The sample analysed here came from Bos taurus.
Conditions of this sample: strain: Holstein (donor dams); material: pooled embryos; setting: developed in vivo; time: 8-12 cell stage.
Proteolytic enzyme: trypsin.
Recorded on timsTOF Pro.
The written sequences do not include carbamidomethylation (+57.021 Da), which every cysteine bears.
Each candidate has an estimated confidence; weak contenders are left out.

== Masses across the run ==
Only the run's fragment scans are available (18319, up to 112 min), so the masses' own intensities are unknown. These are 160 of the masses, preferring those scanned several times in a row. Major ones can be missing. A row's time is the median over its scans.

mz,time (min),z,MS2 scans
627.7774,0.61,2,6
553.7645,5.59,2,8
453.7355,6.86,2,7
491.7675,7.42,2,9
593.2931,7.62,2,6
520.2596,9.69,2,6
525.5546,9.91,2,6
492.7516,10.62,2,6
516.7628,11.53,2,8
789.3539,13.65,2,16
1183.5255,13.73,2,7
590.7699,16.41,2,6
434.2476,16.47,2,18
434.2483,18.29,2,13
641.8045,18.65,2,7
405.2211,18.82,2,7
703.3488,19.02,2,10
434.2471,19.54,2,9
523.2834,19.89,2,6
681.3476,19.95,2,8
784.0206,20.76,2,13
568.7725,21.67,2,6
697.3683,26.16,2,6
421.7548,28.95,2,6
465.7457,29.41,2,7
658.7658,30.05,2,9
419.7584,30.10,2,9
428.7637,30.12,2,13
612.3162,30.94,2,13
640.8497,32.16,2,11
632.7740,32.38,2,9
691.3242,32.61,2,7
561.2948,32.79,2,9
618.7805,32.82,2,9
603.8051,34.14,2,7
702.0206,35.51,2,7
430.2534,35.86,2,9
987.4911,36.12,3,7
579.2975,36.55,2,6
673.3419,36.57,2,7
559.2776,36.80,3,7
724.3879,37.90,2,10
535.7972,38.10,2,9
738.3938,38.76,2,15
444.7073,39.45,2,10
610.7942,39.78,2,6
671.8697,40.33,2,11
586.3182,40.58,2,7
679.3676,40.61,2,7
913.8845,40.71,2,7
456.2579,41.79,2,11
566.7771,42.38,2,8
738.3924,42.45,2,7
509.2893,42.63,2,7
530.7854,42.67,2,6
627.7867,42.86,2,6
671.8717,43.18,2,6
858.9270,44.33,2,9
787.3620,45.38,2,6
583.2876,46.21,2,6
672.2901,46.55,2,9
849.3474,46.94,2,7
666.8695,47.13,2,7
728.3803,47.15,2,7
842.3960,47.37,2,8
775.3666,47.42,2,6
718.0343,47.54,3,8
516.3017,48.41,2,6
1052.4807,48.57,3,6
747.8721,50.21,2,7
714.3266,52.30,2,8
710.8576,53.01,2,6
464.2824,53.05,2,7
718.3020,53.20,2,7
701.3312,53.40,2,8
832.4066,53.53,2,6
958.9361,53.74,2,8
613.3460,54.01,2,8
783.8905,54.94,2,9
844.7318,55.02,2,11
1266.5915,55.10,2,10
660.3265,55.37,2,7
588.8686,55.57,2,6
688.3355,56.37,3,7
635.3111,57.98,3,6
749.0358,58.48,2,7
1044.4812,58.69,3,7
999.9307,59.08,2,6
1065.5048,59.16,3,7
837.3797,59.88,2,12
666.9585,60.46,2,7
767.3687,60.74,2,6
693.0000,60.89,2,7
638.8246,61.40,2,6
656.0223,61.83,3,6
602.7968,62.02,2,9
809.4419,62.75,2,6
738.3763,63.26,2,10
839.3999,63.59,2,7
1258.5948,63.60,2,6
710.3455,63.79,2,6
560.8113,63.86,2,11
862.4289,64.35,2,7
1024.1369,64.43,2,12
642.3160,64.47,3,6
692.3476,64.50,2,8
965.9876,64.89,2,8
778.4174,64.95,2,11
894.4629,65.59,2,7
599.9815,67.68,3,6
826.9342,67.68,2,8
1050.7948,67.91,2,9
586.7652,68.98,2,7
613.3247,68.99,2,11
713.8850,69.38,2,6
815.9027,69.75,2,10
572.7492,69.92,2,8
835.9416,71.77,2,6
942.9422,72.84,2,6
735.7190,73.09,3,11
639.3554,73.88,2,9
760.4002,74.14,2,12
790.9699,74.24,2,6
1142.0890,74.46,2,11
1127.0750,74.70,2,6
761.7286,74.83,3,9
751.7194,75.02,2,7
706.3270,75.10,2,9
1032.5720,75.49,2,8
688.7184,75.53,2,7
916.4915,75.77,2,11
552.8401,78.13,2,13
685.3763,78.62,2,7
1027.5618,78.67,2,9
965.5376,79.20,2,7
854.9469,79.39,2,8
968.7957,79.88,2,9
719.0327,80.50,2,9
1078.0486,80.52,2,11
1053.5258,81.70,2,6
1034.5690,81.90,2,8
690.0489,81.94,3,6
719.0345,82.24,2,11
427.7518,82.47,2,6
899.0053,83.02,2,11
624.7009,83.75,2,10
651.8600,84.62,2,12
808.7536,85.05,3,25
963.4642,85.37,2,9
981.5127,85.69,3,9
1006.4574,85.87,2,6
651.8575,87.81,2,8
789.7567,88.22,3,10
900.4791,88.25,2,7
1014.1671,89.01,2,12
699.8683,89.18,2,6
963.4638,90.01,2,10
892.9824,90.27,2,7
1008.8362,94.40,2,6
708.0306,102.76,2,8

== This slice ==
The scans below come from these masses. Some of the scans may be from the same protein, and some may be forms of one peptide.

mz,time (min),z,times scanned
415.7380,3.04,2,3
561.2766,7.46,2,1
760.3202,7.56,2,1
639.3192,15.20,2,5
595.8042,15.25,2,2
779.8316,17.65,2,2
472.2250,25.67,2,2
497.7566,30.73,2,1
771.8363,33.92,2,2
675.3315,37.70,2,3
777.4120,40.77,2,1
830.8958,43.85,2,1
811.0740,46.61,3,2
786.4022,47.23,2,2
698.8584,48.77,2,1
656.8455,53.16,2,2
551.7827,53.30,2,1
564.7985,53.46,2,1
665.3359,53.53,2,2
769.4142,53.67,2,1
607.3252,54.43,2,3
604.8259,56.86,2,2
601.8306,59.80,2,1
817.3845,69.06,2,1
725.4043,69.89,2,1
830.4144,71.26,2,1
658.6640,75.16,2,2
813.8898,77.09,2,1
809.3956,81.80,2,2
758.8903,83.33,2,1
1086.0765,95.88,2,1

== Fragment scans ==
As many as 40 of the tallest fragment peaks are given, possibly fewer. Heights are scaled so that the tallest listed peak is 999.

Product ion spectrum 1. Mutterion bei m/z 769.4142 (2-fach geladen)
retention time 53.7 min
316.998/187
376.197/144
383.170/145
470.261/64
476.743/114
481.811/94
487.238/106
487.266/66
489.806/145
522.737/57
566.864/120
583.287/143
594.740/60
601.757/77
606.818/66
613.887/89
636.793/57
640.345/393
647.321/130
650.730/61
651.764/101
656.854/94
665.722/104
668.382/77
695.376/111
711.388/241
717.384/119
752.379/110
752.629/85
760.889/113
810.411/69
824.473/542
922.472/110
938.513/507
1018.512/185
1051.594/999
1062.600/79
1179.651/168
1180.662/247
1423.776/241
Putative IDs:
- NLMQLNLAHNTLR - near certain
From: Prolargin (PRELP, Q9GKN8)
Peak assignments: 487.24 b4; 583.29 b5-17; 640.35 y5; 711.39 y6; 760.89 precursor-17(2+); 810.41 b7-17; 824.47 y7; 938.51 y8; 1018.51 b9-17; 1051.59 y9; 1179.65 y10; 1423.78 y12

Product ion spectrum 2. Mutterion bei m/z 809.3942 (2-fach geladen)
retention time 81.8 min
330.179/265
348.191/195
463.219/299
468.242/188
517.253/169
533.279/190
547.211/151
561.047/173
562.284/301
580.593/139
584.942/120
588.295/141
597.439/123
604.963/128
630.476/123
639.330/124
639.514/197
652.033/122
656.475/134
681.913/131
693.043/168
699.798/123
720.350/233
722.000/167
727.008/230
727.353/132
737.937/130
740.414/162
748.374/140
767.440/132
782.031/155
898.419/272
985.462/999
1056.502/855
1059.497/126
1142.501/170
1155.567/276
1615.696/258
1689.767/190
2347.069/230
Putative IDs:
- FSLDVASGMAYLESK - near certain
From: Tyrosine-protein kinase (FER, E1BNE0)
Peak assignments: 330.18 b3-18; 348.19 b3; 463.22 b4; 562.28 b5; 639.33 y5; 720.35 b7; 727.35 y14-17(2+); 898.42 y8; 985.46 y9; 1056.50 y10; 1142.50 b11; 1155.57 y11

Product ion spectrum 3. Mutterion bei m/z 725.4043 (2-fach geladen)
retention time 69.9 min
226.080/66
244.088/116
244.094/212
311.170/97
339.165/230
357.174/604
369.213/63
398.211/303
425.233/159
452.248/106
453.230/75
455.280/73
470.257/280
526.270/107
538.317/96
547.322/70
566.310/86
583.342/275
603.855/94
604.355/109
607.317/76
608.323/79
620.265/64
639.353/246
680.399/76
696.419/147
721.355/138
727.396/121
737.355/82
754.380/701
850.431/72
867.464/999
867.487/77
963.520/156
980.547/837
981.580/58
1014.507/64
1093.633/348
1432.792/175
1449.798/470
Putative IDs:
- ENLLLLDLQHNK - near certain
From: Prolargin (PRELP, Q9GKN8)
Peak assignments: 226.08 b2-18; 244.09 b2; 339.17 b3-18; 357.17 b3; 398.21 y3; 425.23 y7-18(2+); 452.25 b4-18; 453.23 b4-17; 470.26 b4; 526.27 y4; 538.32 y9-18(2+); 547.32 y9(2+); 566.31 b5-17; 583.34 b5; 603.86 y10(2+); 604.36 y10(2+)+i; 639.35 y5; 696.42 b6; 737.36 y6-17; 754.38 y6; 850.43 y7-17; 867.46 y7; 963.52 y8-17; 980.55 y8; 1093.63 y9; 1449.80 precursor

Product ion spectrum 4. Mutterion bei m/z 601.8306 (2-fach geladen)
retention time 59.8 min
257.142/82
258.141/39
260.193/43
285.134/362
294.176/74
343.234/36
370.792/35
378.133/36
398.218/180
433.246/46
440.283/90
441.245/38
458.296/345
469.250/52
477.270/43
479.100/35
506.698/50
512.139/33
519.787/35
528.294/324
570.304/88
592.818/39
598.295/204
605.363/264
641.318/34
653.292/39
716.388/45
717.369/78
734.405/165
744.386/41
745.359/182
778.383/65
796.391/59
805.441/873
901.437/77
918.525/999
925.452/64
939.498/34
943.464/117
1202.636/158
Putative IDs:
- FHIAEFPTLK - near certain
From: Protein disulfide-isomerase A5 (PDIA5, Q2KIL5)
Peak assignments: 257.14 a2; 260.19 y2; 285.13 b2; 294.18 y5-18(2+); 343.23 y3-18; 398.22 b3; 440.28 y4-18; 458.30 y4; 469.25 b4; 519.79 y9-17(2+); 528.29 y9(2+); 570.30 a5; 592.82 precursor-18(2+); 598.30 b5; 605.36 y5; 716.39 y6-18; 717.37 y6-17; 734.41 y6; 745.36 b6; 805.44 y7; 918.53 y8; 925.45 b8-18; 943.46 b8

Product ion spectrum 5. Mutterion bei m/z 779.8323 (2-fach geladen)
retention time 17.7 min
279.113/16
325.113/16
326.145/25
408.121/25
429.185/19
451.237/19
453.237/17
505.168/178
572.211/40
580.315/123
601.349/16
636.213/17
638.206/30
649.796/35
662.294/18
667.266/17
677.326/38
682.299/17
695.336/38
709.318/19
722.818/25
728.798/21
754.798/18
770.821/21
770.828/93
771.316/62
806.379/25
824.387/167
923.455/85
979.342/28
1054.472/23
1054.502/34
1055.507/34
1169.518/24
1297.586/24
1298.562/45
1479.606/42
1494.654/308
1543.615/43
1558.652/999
Putative IDs:
- NM(+15.99)QDMVEDYRNK - near certain
From: Keratin, type II cytoskeletal 1 (KRT1, P04264, Homo sapiens) (or a close relative), a common contaminant
Peak assignments: 326.15 b3-64; 505.17 b4; 572.21 b5-64; 580.32 y4; 636.21 b5; 677.33 y5-18; 695.34 y5; 722.82 y11(2+); 770.83 precursor-18(2+); 771.32 precursor-17(2+); 806.38 y6-18; 824.39 y6; 923.46 y7; 979.34 b8; 1054.50 y8; 1055.51 y8+i; 1169.52 y9; 1297.59 y10; 1558.65 precursor

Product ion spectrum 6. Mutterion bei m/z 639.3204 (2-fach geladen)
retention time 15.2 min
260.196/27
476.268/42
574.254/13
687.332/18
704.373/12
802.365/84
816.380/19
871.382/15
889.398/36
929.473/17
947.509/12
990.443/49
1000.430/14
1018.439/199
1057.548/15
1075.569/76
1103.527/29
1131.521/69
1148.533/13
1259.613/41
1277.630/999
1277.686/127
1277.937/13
Putative IDs:
- SDQSRLDSELK - near certain
From: Keratin, type II cytoskeletal 1 (KRT1, P04264, Homo sapiens) (or a close relative), a common contaminant
Peak assignments: 260.20 y2; 476.27 y4; 574.25 b5; 687.33 b6; 704.37 y6; 802.37 b7; 871.38 b8-18; 889.40 b8; 947.51 y8; 990.44 a9; 1000.43 b9-18; 1018.44 b9; 1057.55 y9-18; 1075.57 y9; 1103.53 a10; 1131.52 b10; 1277.63 precursor

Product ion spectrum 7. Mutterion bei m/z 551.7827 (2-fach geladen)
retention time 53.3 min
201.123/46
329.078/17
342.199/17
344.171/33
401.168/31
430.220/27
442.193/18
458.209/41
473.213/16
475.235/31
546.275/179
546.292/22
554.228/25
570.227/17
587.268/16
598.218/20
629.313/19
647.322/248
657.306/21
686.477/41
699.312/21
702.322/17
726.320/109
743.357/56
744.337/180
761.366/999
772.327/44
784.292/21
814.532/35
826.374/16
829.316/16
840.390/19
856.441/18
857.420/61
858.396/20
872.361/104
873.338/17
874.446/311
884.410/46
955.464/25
Putative IDs:
- DLINTANWR - near certain
From: Desmocollin-2 (DSC2, P33545) (or a close relative)
Peak assignments: 201.12 a2; 342.20 b3; 344.17 y2-17; 458.21 y3-17; 473.21 int. TANW; 475.24 y3; 546.28 y4; 629.31 y5-18; 647.32 y5; 743.36 y6-18; 744.34 y6-17; 761.37 y6; 856.44 y7-18; 857.42 y7-17; 874.45 y7

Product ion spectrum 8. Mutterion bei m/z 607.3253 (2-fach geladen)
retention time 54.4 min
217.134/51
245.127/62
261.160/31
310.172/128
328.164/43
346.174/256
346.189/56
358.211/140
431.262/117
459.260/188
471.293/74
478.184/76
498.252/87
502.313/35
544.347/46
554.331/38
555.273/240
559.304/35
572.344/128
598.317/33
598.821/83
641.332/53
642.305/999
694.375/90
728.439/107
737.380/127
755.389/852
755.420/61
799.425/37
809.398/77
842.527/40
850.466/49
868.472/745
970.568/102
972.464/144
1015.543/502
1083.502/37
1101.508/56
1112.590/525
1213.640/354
Putative IDs:
- TPFLLSGTSYK - near certain
From: Trifunctional enzyme subunit beta, mitochondrial (HADHB, O46629)
Peak assignments: 217.13 int. PF-28; 245.13 int. PF; 261.16 int. FL; 310.17 y2; 328.16 b3-18; 346.17 b3; 358.21 int. PFL; 431.26 a4; 459.26 b4; 471.29 int. PFLL; 498.25 y4; 544.35 a5; 554.33 b5-18; 555.27 y5; 572.34 b5; 598.32 precursor-18(2+); 642.31 y6; 737.38 y7-18; 755.39 y7; 799.43 b8-18; 850.47 y8-18; 868.47 y8; 1015.54 y9; 1112.59 y10; 1213.64 precursor
Probable second peptide in the scan: IEYDTFGELK [z=2] - 694.38 y6; 809.40 y7; 972.46 y8; 1101.51 y9

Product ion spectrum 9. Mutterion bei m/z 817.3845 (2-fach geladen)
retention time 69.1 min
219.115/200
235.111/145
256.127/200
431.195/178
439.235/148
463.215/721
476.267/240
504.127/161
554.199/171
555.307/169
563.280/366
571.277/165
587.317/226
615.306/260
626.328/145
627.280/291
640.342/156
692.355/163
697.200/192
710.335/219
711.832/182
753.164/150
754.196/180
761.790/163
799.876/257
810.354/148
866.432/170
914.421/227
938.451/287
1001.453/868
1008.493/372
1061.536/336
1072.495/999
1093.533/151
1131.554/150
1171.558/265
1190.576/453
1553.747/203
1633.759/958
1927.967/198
Against scan 2, the neutral mass is about 15.98 Da heavier. The peaks in common include that scan's b4. Moved by the same mass: that scan's y8 to 914.42, y9 to 1001.45, y10 to 1072.50, y11 to 1171.56.
Putative IDs:
- FSLDVASGM(+15.99)AYLESK - very likely
From: Tyrosine-protein kinase (FER, E1BNE0)
Peak assignments: 463.22 b4; 476.27 y4; 615.31 b6-18; 692.36 y6-18; 914.42 y8; 1001.45 y9; 1008.49 y10-64; 1072.50 y10; 1171.56 y11; 1633.76 precursor

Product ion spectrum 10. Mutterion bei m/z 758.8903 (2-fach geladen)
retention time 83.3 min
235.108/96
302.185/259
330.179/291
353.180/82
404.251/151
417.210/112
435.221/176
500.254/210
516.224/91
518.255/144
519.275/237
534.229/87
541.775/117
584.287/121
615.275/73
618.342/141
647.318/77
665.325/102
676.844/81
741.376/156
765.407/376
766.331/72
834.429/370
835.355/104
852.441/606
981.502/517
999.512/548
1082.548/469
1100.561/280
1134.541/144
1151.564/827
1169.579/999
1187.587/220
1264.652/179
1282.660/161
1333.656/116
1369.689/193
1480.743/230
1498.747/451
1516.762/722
Putative IDs:
- FVSTVMSQFQKSK - likely
- FVTSVMSQFQKSK - long shot
From: Integrin subunit alpha M (ITGAM, A0AAA9TSI5), if the peptide is right
Peak assignments (best match): 417.21 b4-18; 435.22 b4; 541.78 y9(2+); 647.32 b6-18; 665.33 b6; 676.84 y12-17(2+); 765.41 y6; 834.43 y7-18; 852.44 y7; 1082.55 y9; 1369.69 y12; 1516.76 precursor

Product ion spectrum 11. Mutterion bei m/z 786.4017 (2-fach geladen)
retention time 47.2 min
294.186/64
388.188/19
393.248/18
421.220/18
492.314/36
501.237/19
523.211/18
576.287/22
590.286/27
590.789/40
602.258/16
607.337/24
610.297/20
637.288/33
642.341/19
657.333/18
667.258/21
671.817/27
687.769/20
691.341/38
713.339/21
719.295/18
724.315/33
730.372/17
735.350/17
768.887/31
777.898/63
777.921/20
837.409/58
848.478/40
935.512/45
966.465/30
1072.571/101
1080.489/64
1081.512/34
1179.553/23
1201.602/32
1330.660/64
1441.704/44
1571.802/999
Putative IDs:
- LQEEHSLQDVVFK - near certain
From: Endoplasmic reticulum-Golgi intermediate compartment protein (ERGIC2, Q0IIJ1)
Peak assignments: 294.19 y2; 393.25 y3; 492.31 y4; 590.29 b10(2+); 607.34 y5; 637.29 b5; 657.33 y11-17(2+); 713.34 b12(2+); 724.32 b6; 777.90 precursor-17(2+); 837.41 b7; 848.48 y7; 935.51 y8; 1072.57 y9; 1080.49 b9; 1179.55 b10; 1201.60 y10; 1330.66 y11; 1441.70 y12-17; 1571.80 precursor

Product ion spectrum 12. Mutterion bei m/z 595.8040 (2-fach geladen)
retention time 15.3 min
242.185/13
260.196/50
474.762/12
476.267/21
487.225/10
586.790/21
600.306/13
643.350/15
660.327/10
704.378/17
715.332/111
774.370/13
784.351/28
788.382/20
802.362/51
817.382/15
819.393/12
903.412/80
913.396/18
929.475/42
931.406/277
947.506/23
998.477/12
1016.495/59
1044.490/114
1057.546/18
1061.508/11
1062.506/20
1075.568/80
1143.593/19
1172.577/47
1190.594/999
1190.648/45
Relative to scan 6, the neutral mass is about 87.03 Da lighter. Shared peaks include scan 6's y2, y4, y6, y8 and y9. Moved by the same mass: scan 6's b5 to 487.23 (b4 here), b6 to 600.31 (b5 here), b7 to 715.33 (b6 here), b8 to 802.36 (b7 here), b9 to 931.41 (b8 here).
Putative IDs:
- DQSRLDSELK - near certain
From: Keratin, type II cytoskeletal 1 (KRT1, P04264, Homo sapiens) (or a close relative), a common contaminant
Peak assignments: 242.19 y2-18; 260.20 y2; 476.27 y4; 487.23 b4; 586.79 precursor-18(2+); 600.31 b5; 704.38 y6; 715.33 b6; 774.37 a7; 784.35 b7-18; 802.36 b7; 903.41 a8; 913.40 b8-18; 931.41 b8; 947.51 y8; 1016.50 a9; 1044.49 b9; 1075.57 y9; 1190.59 precursor

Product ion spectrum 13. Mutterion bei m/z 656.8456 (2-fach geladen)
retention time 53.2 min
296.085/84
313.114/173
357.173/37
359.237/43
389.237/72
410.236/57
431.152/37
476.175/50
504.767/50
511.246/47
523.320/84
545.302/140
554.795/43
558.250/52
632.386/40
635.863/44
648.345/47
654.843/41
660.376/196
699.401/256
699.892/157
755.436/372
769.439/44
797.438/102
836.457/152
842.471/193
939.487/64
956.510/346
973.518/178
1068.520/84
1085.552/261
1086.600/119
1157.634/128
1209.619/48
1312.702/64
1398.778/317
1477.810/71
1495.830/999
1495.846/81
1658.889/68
Putative IDs:
- NLENSPLGEALR - near certain
From: OCIA domain-containing protein 1 (Ociad1, Q5E948)
Peak assignments: 357.17 b3; 359.24 y3; 545.30 y5; 558.25 b5; 755.44 y7; 842.47 y8; 939.49 y9-17; 956.51 y9; 1068.52 y10-17; 1085.55 y10

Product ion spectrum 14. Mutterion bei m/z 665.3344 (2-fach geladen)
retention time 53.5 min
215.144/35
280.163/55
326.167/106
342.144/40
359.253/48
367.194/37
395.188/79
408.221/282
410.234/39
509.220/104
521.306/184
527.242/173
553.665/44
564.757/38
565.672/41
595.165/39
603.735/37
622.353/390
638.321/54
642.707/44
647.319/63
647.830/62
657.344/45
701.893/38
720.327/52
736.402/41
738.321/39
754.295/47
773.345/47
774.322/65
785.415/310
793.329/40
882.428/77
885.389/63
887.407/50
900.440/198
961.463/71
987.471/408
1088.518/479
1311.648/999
Putative IDs:
- QLTSDYTIGFGK - near certain
From: Integrin beta (ITGB4, E1B864)
Peak assignments: 326.17 b3-17; 408.22 y4; 521.31 y5; 527.24 b5-18; 622.35 y6; 785.42 y7; 882.43 y8-18; 900.44 y8; 961.46 b9-18; 987.47 y9; 1088.52 y10

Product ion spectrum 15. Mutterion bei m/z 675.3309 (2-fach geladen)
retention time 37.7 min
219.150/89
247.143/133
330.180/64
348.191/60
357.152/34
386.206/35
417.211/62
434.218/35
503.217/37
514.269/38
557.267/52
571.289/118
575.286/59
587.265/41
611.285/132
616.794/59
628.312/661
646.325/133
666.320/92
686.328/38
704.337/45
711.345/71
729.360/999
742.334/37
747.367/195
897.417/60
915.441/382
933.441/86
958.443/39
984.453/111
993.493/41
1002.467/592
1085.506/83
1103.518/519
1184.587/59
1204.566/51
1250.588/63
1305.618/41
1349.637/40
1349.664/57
Putative IDs: no peptide assigned

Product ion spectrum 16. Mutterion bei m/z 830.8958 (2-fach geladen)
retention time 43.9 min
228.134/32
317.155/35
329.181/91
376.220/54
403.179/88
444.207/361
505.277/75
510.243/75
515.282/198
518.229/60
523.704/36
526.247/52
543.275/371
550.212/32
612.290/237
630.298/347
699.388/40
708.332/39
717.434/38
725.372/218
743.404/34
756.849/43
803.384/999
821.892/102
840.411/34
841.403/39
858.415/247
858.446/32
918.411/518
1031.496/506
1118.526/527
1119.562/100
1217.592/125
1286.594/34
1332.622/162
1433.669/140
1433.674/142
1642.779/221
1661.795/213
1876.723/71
Putative IDs:
- NITDVSLDPSDQQTK - near certain
From: Importin subunit alpha-8 (KPNA7, C1JZ66)
Peak assignments: 228.13 b2; 329.18 b3; 376.22 y3; 403.18 int. TDVS; 444.21 b4; 515.28 a5; 526.25 b5-17; 543.28 b5; 612.29 b6-18; 630.30 b6; 708.33 y13-18(2+); 725.37 b7-18; 803.38 y7; 821.89 precursor-18(2+); 840.41 b8-18; 858.42 b8; 918.41 y8; 1031.50 y9; 1118.53 y10; 1217.59 y11; 1332.62 y12; 1433.67 y13

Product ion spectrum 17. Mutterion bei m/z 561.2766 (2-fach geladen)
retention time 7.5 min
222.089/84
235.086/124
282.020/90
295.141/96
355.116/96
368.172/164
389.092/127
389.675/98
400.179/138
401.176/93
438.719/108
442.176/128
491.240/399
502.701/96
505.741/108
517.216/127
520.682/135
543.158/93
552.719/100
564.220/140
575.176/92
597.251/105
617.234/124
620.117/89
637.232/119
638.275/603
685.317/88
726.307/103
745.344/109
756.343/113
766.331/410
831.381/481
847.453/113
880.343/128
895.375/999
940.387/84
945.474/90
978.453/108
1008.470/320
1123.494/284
Putative IDs:
- LIEQM(+15.99)TENK - near certain
From: RAD50-interacting protein 1 (RINT1, Q08DT8)
Peak assignments: 491.24 y4; 638.28 y5; 766.33 y6; 831.38 y7-64; 895.38 y7; 1008.47 y8

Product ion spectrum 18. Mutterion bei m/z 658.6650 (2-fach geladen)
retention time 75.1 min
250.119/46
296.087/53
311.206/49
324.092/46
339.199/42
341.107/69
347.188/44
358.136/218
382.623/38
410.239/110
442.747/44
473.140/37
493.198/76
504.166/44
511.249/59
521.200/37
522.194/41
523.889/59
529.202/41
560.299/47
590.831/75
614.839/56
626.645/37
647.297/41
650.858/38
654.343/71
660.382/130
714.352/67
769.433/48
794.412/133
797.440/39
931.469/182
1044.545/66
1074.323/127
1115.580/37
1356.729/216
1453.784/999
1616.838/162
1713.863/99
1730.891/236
Putative IDs: not identified

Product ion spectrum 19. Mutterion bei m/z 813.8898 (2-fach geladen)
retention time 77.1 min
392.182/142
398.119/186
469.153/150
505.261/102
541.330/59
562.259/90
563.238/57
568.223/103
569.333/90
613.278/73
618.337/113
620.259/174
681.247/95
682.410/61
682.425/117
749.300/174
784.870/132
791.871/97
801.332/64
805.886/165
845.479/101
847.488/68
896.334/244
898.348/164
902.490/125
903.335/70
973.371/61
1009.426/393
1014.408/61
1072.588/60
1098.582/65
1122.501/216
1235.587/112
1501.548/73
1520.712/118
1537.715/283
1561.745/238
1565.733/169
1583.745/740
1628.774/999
Putative IDs:
- DYLLLLM(+15.99)EGTDDGR - near certain
From: Adipocyte plasma membrane-associated protein (APMAP, Q3T0E5)
Peak assignments: 392.18 b3; 505.26 b4; 563.24 y5; 620.26 y6; 749.30 y7; 896.33 y8; 1009.43 y9; 1122.50 y10; 1235.59 y11

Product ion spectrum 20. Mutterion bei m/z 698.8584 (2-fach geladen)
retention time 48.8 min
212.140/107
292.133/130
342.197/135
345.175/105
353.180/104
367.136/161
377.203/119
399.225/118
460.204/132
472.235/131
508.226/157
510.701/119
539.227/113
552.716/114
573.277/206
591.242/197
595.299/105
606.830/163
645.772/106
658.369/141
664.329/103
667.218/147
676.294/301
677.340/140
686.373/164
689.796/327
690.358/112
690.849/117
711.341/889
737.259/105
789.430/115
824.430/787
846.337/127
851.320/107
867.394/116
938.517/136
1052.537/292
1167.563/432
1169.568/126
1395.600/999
Putative IDs:
- TKDDIIMYEIR - near certain
From: Sorting and assembly machinery component 50 homolog (SAMM50, Q2HJ55)
Peak assignments: 212.14 b2-18; 345.18 b3; 399.23 y3-18; 460.20 b4; 472.24 int. KDDI; 573.28 b5; 658.37 a6; 686.37 b6; 690.36 precursor-17(2+); 711.34 y5; 824.43 y6; 1052.54 y8; 1167.56 y9

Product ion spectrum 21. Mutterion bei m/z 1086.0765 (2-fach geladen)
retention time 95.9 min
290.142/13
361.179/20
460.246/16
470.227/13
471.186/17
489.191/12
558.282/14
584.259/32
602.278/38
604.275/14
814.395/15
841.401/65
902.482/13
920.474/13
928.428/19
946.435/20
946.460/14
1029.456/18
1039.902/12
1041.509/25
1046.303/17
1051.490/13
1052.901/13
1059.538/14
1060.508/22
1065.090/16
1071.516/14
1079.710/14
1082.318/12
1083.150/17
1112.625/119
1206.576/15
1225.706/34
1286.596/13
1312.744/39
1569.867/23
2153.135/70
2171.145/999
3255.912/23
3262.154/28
Putative IDs:
- GEGSGTLGSLSLPLSELLVADR - very likely
From: Extended synaptotagmin-1 (ESYT1, A0JN43)
Peak assignments: 290.14 y2; 361.18 y3; 460.25 y4; 471.19 b6-18; 489.19 b6; 584.26 b7-18; 602.28 b7; 841.40 b10-18; 902.48 y8; 928.43 b11-18; 946.46 b11; 1041.51 b12-18; 1059.54 b12; 1112.63 y10; 1225.71 y11; 1312.74 y12; 1569.87 y15; 2171.15 precursor

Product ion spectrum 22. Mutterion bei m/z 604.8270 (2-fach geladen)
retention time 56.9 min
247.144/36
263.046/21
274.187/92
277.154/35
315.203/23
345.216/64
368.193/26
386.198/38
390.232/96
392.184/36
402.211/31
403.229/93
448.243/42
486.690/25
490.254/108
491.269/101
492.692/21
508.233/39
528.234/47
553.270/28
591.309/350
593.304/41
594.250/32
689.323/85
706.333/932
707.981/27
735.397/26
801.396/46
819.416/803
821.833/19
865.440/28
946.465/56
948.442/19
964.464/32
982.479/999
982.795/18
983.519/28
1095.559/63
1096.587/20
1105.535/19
Putative IDs:
- LLYLDTSEVR - near certain
From: Extended synaptotagmin-1 (ESYT1, A0JN43)
Peak assignments: 274.19 y2; 277.15 int. LY; 386.20 y3-17; 390.23 b3; 403.23 y3; 490.25 y4; 591.31 y5; 706.33 y6; 801.40 y7-18; 819.42 y7; 964.46 y8-18; 982.48 y8; 1095.56 y9

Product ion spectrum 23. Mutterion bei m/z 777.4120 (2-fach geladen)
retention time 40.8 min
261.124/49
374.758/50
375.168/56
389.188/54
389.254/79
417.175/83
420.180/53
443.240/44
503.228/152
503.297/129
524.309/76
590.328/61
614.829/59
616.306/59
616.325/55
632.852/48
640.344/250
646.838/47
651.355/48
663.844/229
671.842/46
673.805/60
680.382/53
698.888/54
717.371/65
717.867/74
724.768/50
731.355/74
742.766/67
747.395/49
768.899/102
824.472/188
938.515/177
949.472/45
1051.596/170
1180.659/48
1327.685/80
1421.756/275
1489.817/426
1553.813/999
Relative to scan 1, this peptide measures about 16.00 Da heavier. The peaks in common include scan 1's y5, y7, y8 and y9. Shifted by that mass: scan 1's b4 to 503.23.
Putative IDs:
- NLM(+15.99)QLNLAHNTLR - near certain
From: Prolargin (PRELP, Q9GKN8)
Peak assignments: 261.12 int. LM(+15.99); 375.17 b3; 389.25 y3; 503.23 b4; 503.30 y4; 590.33 y10(2+); 616.31 b5; 640.34 y5; 663.84 y11(2+); 768.90 precursor-17(2+); 824.47 y7; 938.52 y8; 1051.60 y9; 1421.76 y12-18; 1553.81 precursor

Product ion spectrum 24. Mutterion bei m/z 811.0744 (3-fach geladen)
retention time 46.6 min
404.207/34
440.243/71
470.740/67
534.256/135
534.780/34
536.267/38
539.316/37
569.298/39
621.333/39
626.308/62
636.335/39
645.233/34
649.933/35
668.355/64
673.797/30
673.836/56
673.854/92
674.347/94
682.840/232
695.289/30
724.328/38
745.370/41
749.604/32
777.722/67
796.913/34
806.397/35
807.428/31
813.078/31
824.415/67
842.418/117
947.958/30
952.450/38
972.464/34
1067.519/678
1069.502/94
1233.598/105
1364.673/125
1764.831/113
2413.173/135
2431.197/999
Putative IDs:
- TPIQVESSPQPSLPSGEQVEGHK - very likely
From: Cell division cycle associated 3 (CDCA3, Q3T0V6)
Peak assignments: 440.24 b4; 534.26 y10(2+); 539.32 b5; 569.30 y5; 668.36 b6; 673.84 y13-18(2+); 682.84 y13(2+); 824.42 b8-18; 842.42 b8; 952.45 y9-18; 1067.52 b10; 1233.60 b12-18; 1364.67 y13; 2431.20 precursor

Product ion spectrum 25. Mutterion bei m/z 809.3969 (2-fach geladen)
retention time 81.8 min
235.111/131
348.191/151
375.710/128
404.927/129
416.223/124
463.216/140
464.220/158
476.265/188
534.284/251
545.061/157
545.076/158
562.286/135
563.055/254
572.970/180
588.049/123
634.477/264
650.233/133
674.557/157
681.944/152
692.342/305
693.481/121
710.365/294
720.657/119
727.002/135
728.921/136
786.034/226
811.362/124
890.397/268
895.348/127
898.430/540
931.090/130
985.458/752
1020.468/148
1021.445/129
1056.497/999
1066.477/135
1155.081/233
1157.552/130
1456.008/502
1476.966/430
The same precursor as scan 2 and at about the same time. Shared peaks include that scan's b3, b4, b5, y8, y9 and y10.
Putative IDs:
- FSLDVASGMAYLESK - near certain
From: Tyrosine-protein kinase (FER, E1BNE0)
Peak assignments: 235.11 b2; 348.19 b3; 463.22 b4; 476.27 y4; 562.29 b5; 692.34 y13(2+); 710.37 y6; 890.40 b9-18; 898.43 y8; 985.46 y9; 1056.50 y10

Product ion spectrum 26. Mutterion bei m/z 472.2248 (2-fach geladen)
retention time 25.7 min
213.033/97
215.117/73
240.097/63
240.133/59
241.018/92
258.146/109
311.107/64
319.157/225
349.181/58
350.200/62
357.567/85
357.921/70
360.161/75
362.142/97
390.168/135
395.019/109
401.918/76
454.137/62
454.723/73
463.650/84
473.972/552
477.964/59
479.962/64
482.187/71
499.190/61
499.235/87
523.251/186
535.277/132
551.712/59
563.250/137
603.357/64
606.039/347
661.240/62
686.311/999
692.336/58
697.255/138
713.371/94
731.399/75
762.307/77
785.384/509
Putative IDs:
- SAVYGFGDK - near certain
From: Saccharopine dehydrogenase-like oxidoreductase (SCCPDH, Q3T067)
Peak assignments: 240.13 b3-18; 258.15 b3; 319.16 y3; 523.25 y5; 686.31 y6; 785.38 y7

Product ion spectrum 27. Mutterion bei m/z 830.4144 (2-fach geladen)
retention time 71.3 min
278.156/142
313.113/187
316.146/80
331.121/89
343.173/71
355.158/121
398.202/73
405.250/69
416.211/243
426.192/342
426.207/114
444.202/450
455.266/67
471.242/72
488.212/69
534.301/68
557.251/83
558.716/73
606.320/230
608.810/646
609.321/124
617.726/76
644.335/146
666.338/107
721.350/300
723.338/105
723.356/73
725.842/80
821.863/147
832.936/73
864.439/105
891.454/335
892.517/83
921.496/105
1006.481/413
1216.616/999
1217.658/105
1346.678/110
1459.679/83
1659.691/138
Putative IDs:
- SLDGAPIDAVDQSLMK - near certain
From: Protein 4.1 (EPB41L2, A0A3Q1LWK1)
Peak assignments: 278.16 y2; 313.11 int. DQS-18; 316.15 b3; 331.12 int. DQS; 355.16 b4-18; 416.21 a5; 426.19 b5-18; 444.20 b5; 606.32 y5; 608.81 y11(2+); 644.34 y12(2+); 721.35 y6; 891.45 y8; 1006.48 y9; 1216.62 y11; 1459.68 y14

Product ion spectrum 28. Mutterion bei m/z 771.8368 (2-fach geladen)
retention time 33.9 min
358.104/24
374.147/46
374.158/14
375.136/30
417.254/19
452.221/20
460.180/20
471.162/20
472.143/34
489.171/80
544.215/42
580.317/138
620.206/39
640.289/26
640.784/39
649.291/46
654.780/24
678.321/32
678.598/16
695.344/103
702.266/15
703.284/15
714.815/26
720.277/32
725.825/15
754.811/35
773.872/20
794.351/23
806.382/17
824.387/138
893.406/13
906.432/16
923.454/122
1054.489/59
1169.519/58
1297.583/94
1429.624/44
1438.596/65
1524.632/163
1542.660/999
Relative to scan 5, the neutral mass is about 15.99 Da lighter. Recurring here: scan 5's y4, y5, y6, y7, y8, y9 and y10. Shifted by that mass, divided by the ion's charge: that scan's b4 to 489.17, y11(2+) to 714.82.
Putative IDs:
- NMQDMVEDYRNK - near certain
From: Keratin, type II cytoskeletal 1 (KRT1, P04264, Homo sapiens) (or a close relative), a common contaminant
Peak assignments: 374.15 b3; 417.25 y3; 471.16 b4-18; 472.14 b4-17; 489.17 b4; 580.32 y4; 640.29 y10-18(2+); 640.78 y10-17(2+); 649.29 y10(2+); 678.32 y5-17; 695.34 y5; 714.82 y11(2+); 806.38 y6-18; 824.39 y6; 906.43 y7-17; 923.45 y7; 1054.49 y8; 1169.52 y9; 1297.58 y10; 1542.66 precursor

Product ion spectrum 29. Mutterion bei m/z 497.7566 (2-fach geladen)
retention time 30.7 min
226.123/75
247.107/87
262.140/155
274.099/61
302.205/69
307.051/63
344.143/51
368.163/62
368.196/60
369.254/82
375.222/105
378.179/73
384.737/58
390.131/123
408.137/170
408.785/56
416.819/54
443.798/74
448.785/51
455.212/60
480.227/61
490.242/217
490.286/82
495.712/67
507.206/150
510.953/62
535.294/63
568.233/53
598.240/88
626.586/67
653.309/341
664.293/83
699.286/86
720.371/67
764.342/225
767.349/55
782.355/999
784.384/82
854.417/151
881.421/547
Putative IDs:
- LVEYDIDK - near certain
From: Spermine synthase (SMS, Q3SZA5)
Peak assignments: 262.14 y2; 344.14 int. DID; 375.22 y3; 408.14 int. EYD; 490.24 y4; 507.21 int. VEYD; 653.31 y5; 764.34 y6-18; 782.36 y6; 881.42 y7

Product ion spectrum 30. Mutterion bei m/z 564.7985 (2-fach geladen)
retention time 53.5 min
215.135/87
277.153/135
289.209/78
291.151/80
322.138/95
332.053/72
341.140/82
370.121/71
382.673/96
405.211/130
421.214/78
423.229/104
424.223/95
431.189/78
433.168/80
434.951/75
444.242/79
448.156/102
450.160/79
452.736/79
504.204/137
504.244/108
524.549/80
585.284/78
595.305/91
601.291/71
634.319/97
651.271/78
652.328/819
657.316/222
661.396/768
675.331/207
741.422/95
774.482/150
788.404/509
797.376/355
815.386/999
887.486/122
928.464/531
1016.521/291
Putative IDs:
- LSLYGTAEFK - near certain
From: MISP family member 3 (MISP3, F1N705)
Peak assignments: 277.15 y2-17; 322.14 int. YGT; 405.21 y3-18; 423.23 y3; 595.31 y5; 634.32 y6-18; 652.33 y6; 797.38 y7-18; 815.39 y7; 928.46 y8

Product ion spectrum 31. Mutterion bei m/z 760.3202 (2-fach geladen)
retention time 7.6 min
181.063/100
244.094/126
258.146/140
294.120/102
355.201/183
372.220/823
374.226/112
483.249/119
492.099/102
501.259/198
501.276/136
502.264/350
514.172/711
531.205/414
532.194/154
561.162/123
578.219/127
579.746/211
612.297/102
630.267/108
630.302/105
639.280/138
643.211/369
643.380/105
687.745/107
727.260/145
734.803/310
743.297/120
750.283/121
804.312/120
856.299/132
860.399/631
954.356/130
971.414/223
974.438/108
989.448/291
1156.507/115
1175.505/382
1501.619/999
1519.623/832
Putative IDs:
- QDTGEETEEEPQK - near certain
From: Protein 4.1 (EPB41L2, A0A3Q1LWK1)
Peak assignments: 244.09 b2; 258.15 y2-17; 355.20 y3-17; 372.22 y3; 483.25 y4-18; 501.26 y4; 514.17 b5-17; 531.21 b5; 579.75 y10-17(2+); 612.30 y5-18; 630.27 y11-17(2+); 630.30 y5; 643.21 b6-17; 743.30 b7-18; 860.40 y7; 971.41 y8-18; 989.45 y8; 1175.51 y10

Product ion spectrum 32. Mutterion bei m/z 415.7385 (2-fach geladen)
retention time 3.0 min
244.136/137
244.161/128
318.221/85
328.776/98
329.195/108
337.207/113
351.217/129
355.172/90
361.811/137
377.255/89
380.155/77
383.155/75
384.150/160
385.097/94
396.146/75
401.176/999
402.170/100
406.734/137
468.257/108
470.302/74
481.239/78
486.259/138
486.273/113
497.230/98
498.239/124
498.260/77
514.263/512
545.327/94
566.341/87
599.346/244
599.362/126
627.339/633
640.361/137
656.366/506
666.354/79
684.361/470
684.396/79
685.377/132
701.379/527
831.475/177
Putative IDs:
- ERDLLGK - near certain
From: Extended synaptotagmin-1 (ESYT1, A0JN43)
Peak assignments: 351.22 y6(2+); 384.15 b3-17; 401.18 b3; 406.73 precursor-18(2+); 497.23 b4-17; 514.26 b4; 545.33 y5; 599.35 a5; 627.34 b5; 656.37 a6; 666.35 b6-18; 684.36 b6; 684.40 y6-17

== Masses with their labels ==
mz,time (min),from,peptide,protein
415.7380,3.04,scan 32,ERDLLGK,ESYT1
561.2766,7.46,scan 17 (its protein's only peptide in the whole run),LIEQM(+15.99)TENK,RINT1 (rests on one peptide)
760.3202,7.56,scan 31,QDTGEETEEEPQK,EPB41L2
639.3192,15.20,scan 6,SDQSRLDSELK,"KRT1 of Homo sapiens (or a close relative), a contaminant"
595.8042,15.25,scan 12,DQSRLDSELK,"KRT1 of Homo sapiens (or a close relative), a contaminant"
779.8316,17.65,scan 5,NM(+15.99)QDMVEDYRNK,"KRT1 of Homo sapiens (or a close relative), a contaminant"
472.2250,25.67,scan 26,SAVYGFGDK,SCCPDH
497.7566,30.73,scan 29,LVEYDIDK,SMS
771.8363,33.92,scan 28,NMQDMVEDYRNK,"KRT1 of Homo sapiens (or a close relative), a contaminant"
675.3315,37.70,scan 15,unknown,-
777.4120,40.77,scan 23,NLM(+15.99)QLNLAHNTLR,PRELP
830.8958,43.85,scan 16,NITDVSLDPSDQQTK,KPNA7
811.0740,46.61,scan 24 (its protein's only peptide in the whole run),TPIQVESSPQPSLPSGEQVEGHK,CDCA3 (rests on one peptide)
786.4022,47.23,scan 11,LQEEHSLQDVVFK,ERGIC2
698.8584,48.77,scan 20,TKDDIIMYEIR,SAMM50
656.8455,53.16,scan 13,NLENSPLGEALR,Ociad1
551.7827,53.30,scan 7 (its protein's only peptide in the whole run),DLINTANWR,DSC2 (or a close relative) (rests on one peptide)
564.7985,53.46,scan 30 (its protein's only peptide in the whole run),LSLYGTAEFK,MISP3 (rests on one peptide)
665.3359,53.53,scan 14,QLTSDYTIGFGK,ITGB4
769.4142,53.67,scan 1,NLMQLNLAHNTLR,PRELP
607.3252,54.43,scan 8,TPFLLSGTSYK,HADHB
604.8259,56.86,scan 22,LLYLDTSEVR,ESYT1
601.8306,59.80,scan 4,FHIAEFPTLK,PDIA5
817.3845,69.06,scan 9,FSLDVASGM(+15.99)AYLESK,FER
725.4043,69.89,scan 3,ENLLLLDLQHNK,PRELP
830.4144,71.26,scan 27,SLDGAPIDAVDQSLMK,EPB41L2
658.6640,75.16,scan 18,unknown,-
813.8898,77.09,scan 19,DYLLLLM(+15.99)EGTDDGR,APMAP
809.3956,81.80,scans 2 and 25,FSLDVASGMAYLESK,FER
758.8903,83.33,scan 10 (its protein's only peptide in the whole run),FVSTVMSQFQKSK (uncertain),"ITGAM, if the peptide is right (rests on one peptide)"
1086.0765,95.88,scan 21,GEGSGTLGSLSLPLSELLVADR,ESYT1

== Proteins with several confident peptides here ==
- Scans 1, 3 and 23: 2 peptides of Prolargin (PRELP, Q9GKN8). These scans cover residues 194-205 and 221-233 of its 381 residues.
- Scans 5, 6, 12 and 28: 3 peptides of Keratin, type II cytoskeletal 1 (KRT1, P04264, Homo sapiens), a common contaminant. These scans cover residues 247-269 of its 644 residues.
- Scans 21, 22 and 32: 3 peptides of Extended synaptotagmin-1 (ESYT1, A0JN43). These scans cover residues 599-608, 870-891 and 1071-1077 of its 1106 residues.
- Scans 27 and 31: 2 peptides of Protein 4.1 (EPB41L2, A0A3Q1LWK1). These scans cover residues 538-553 and 878-890 of its 1046 residues.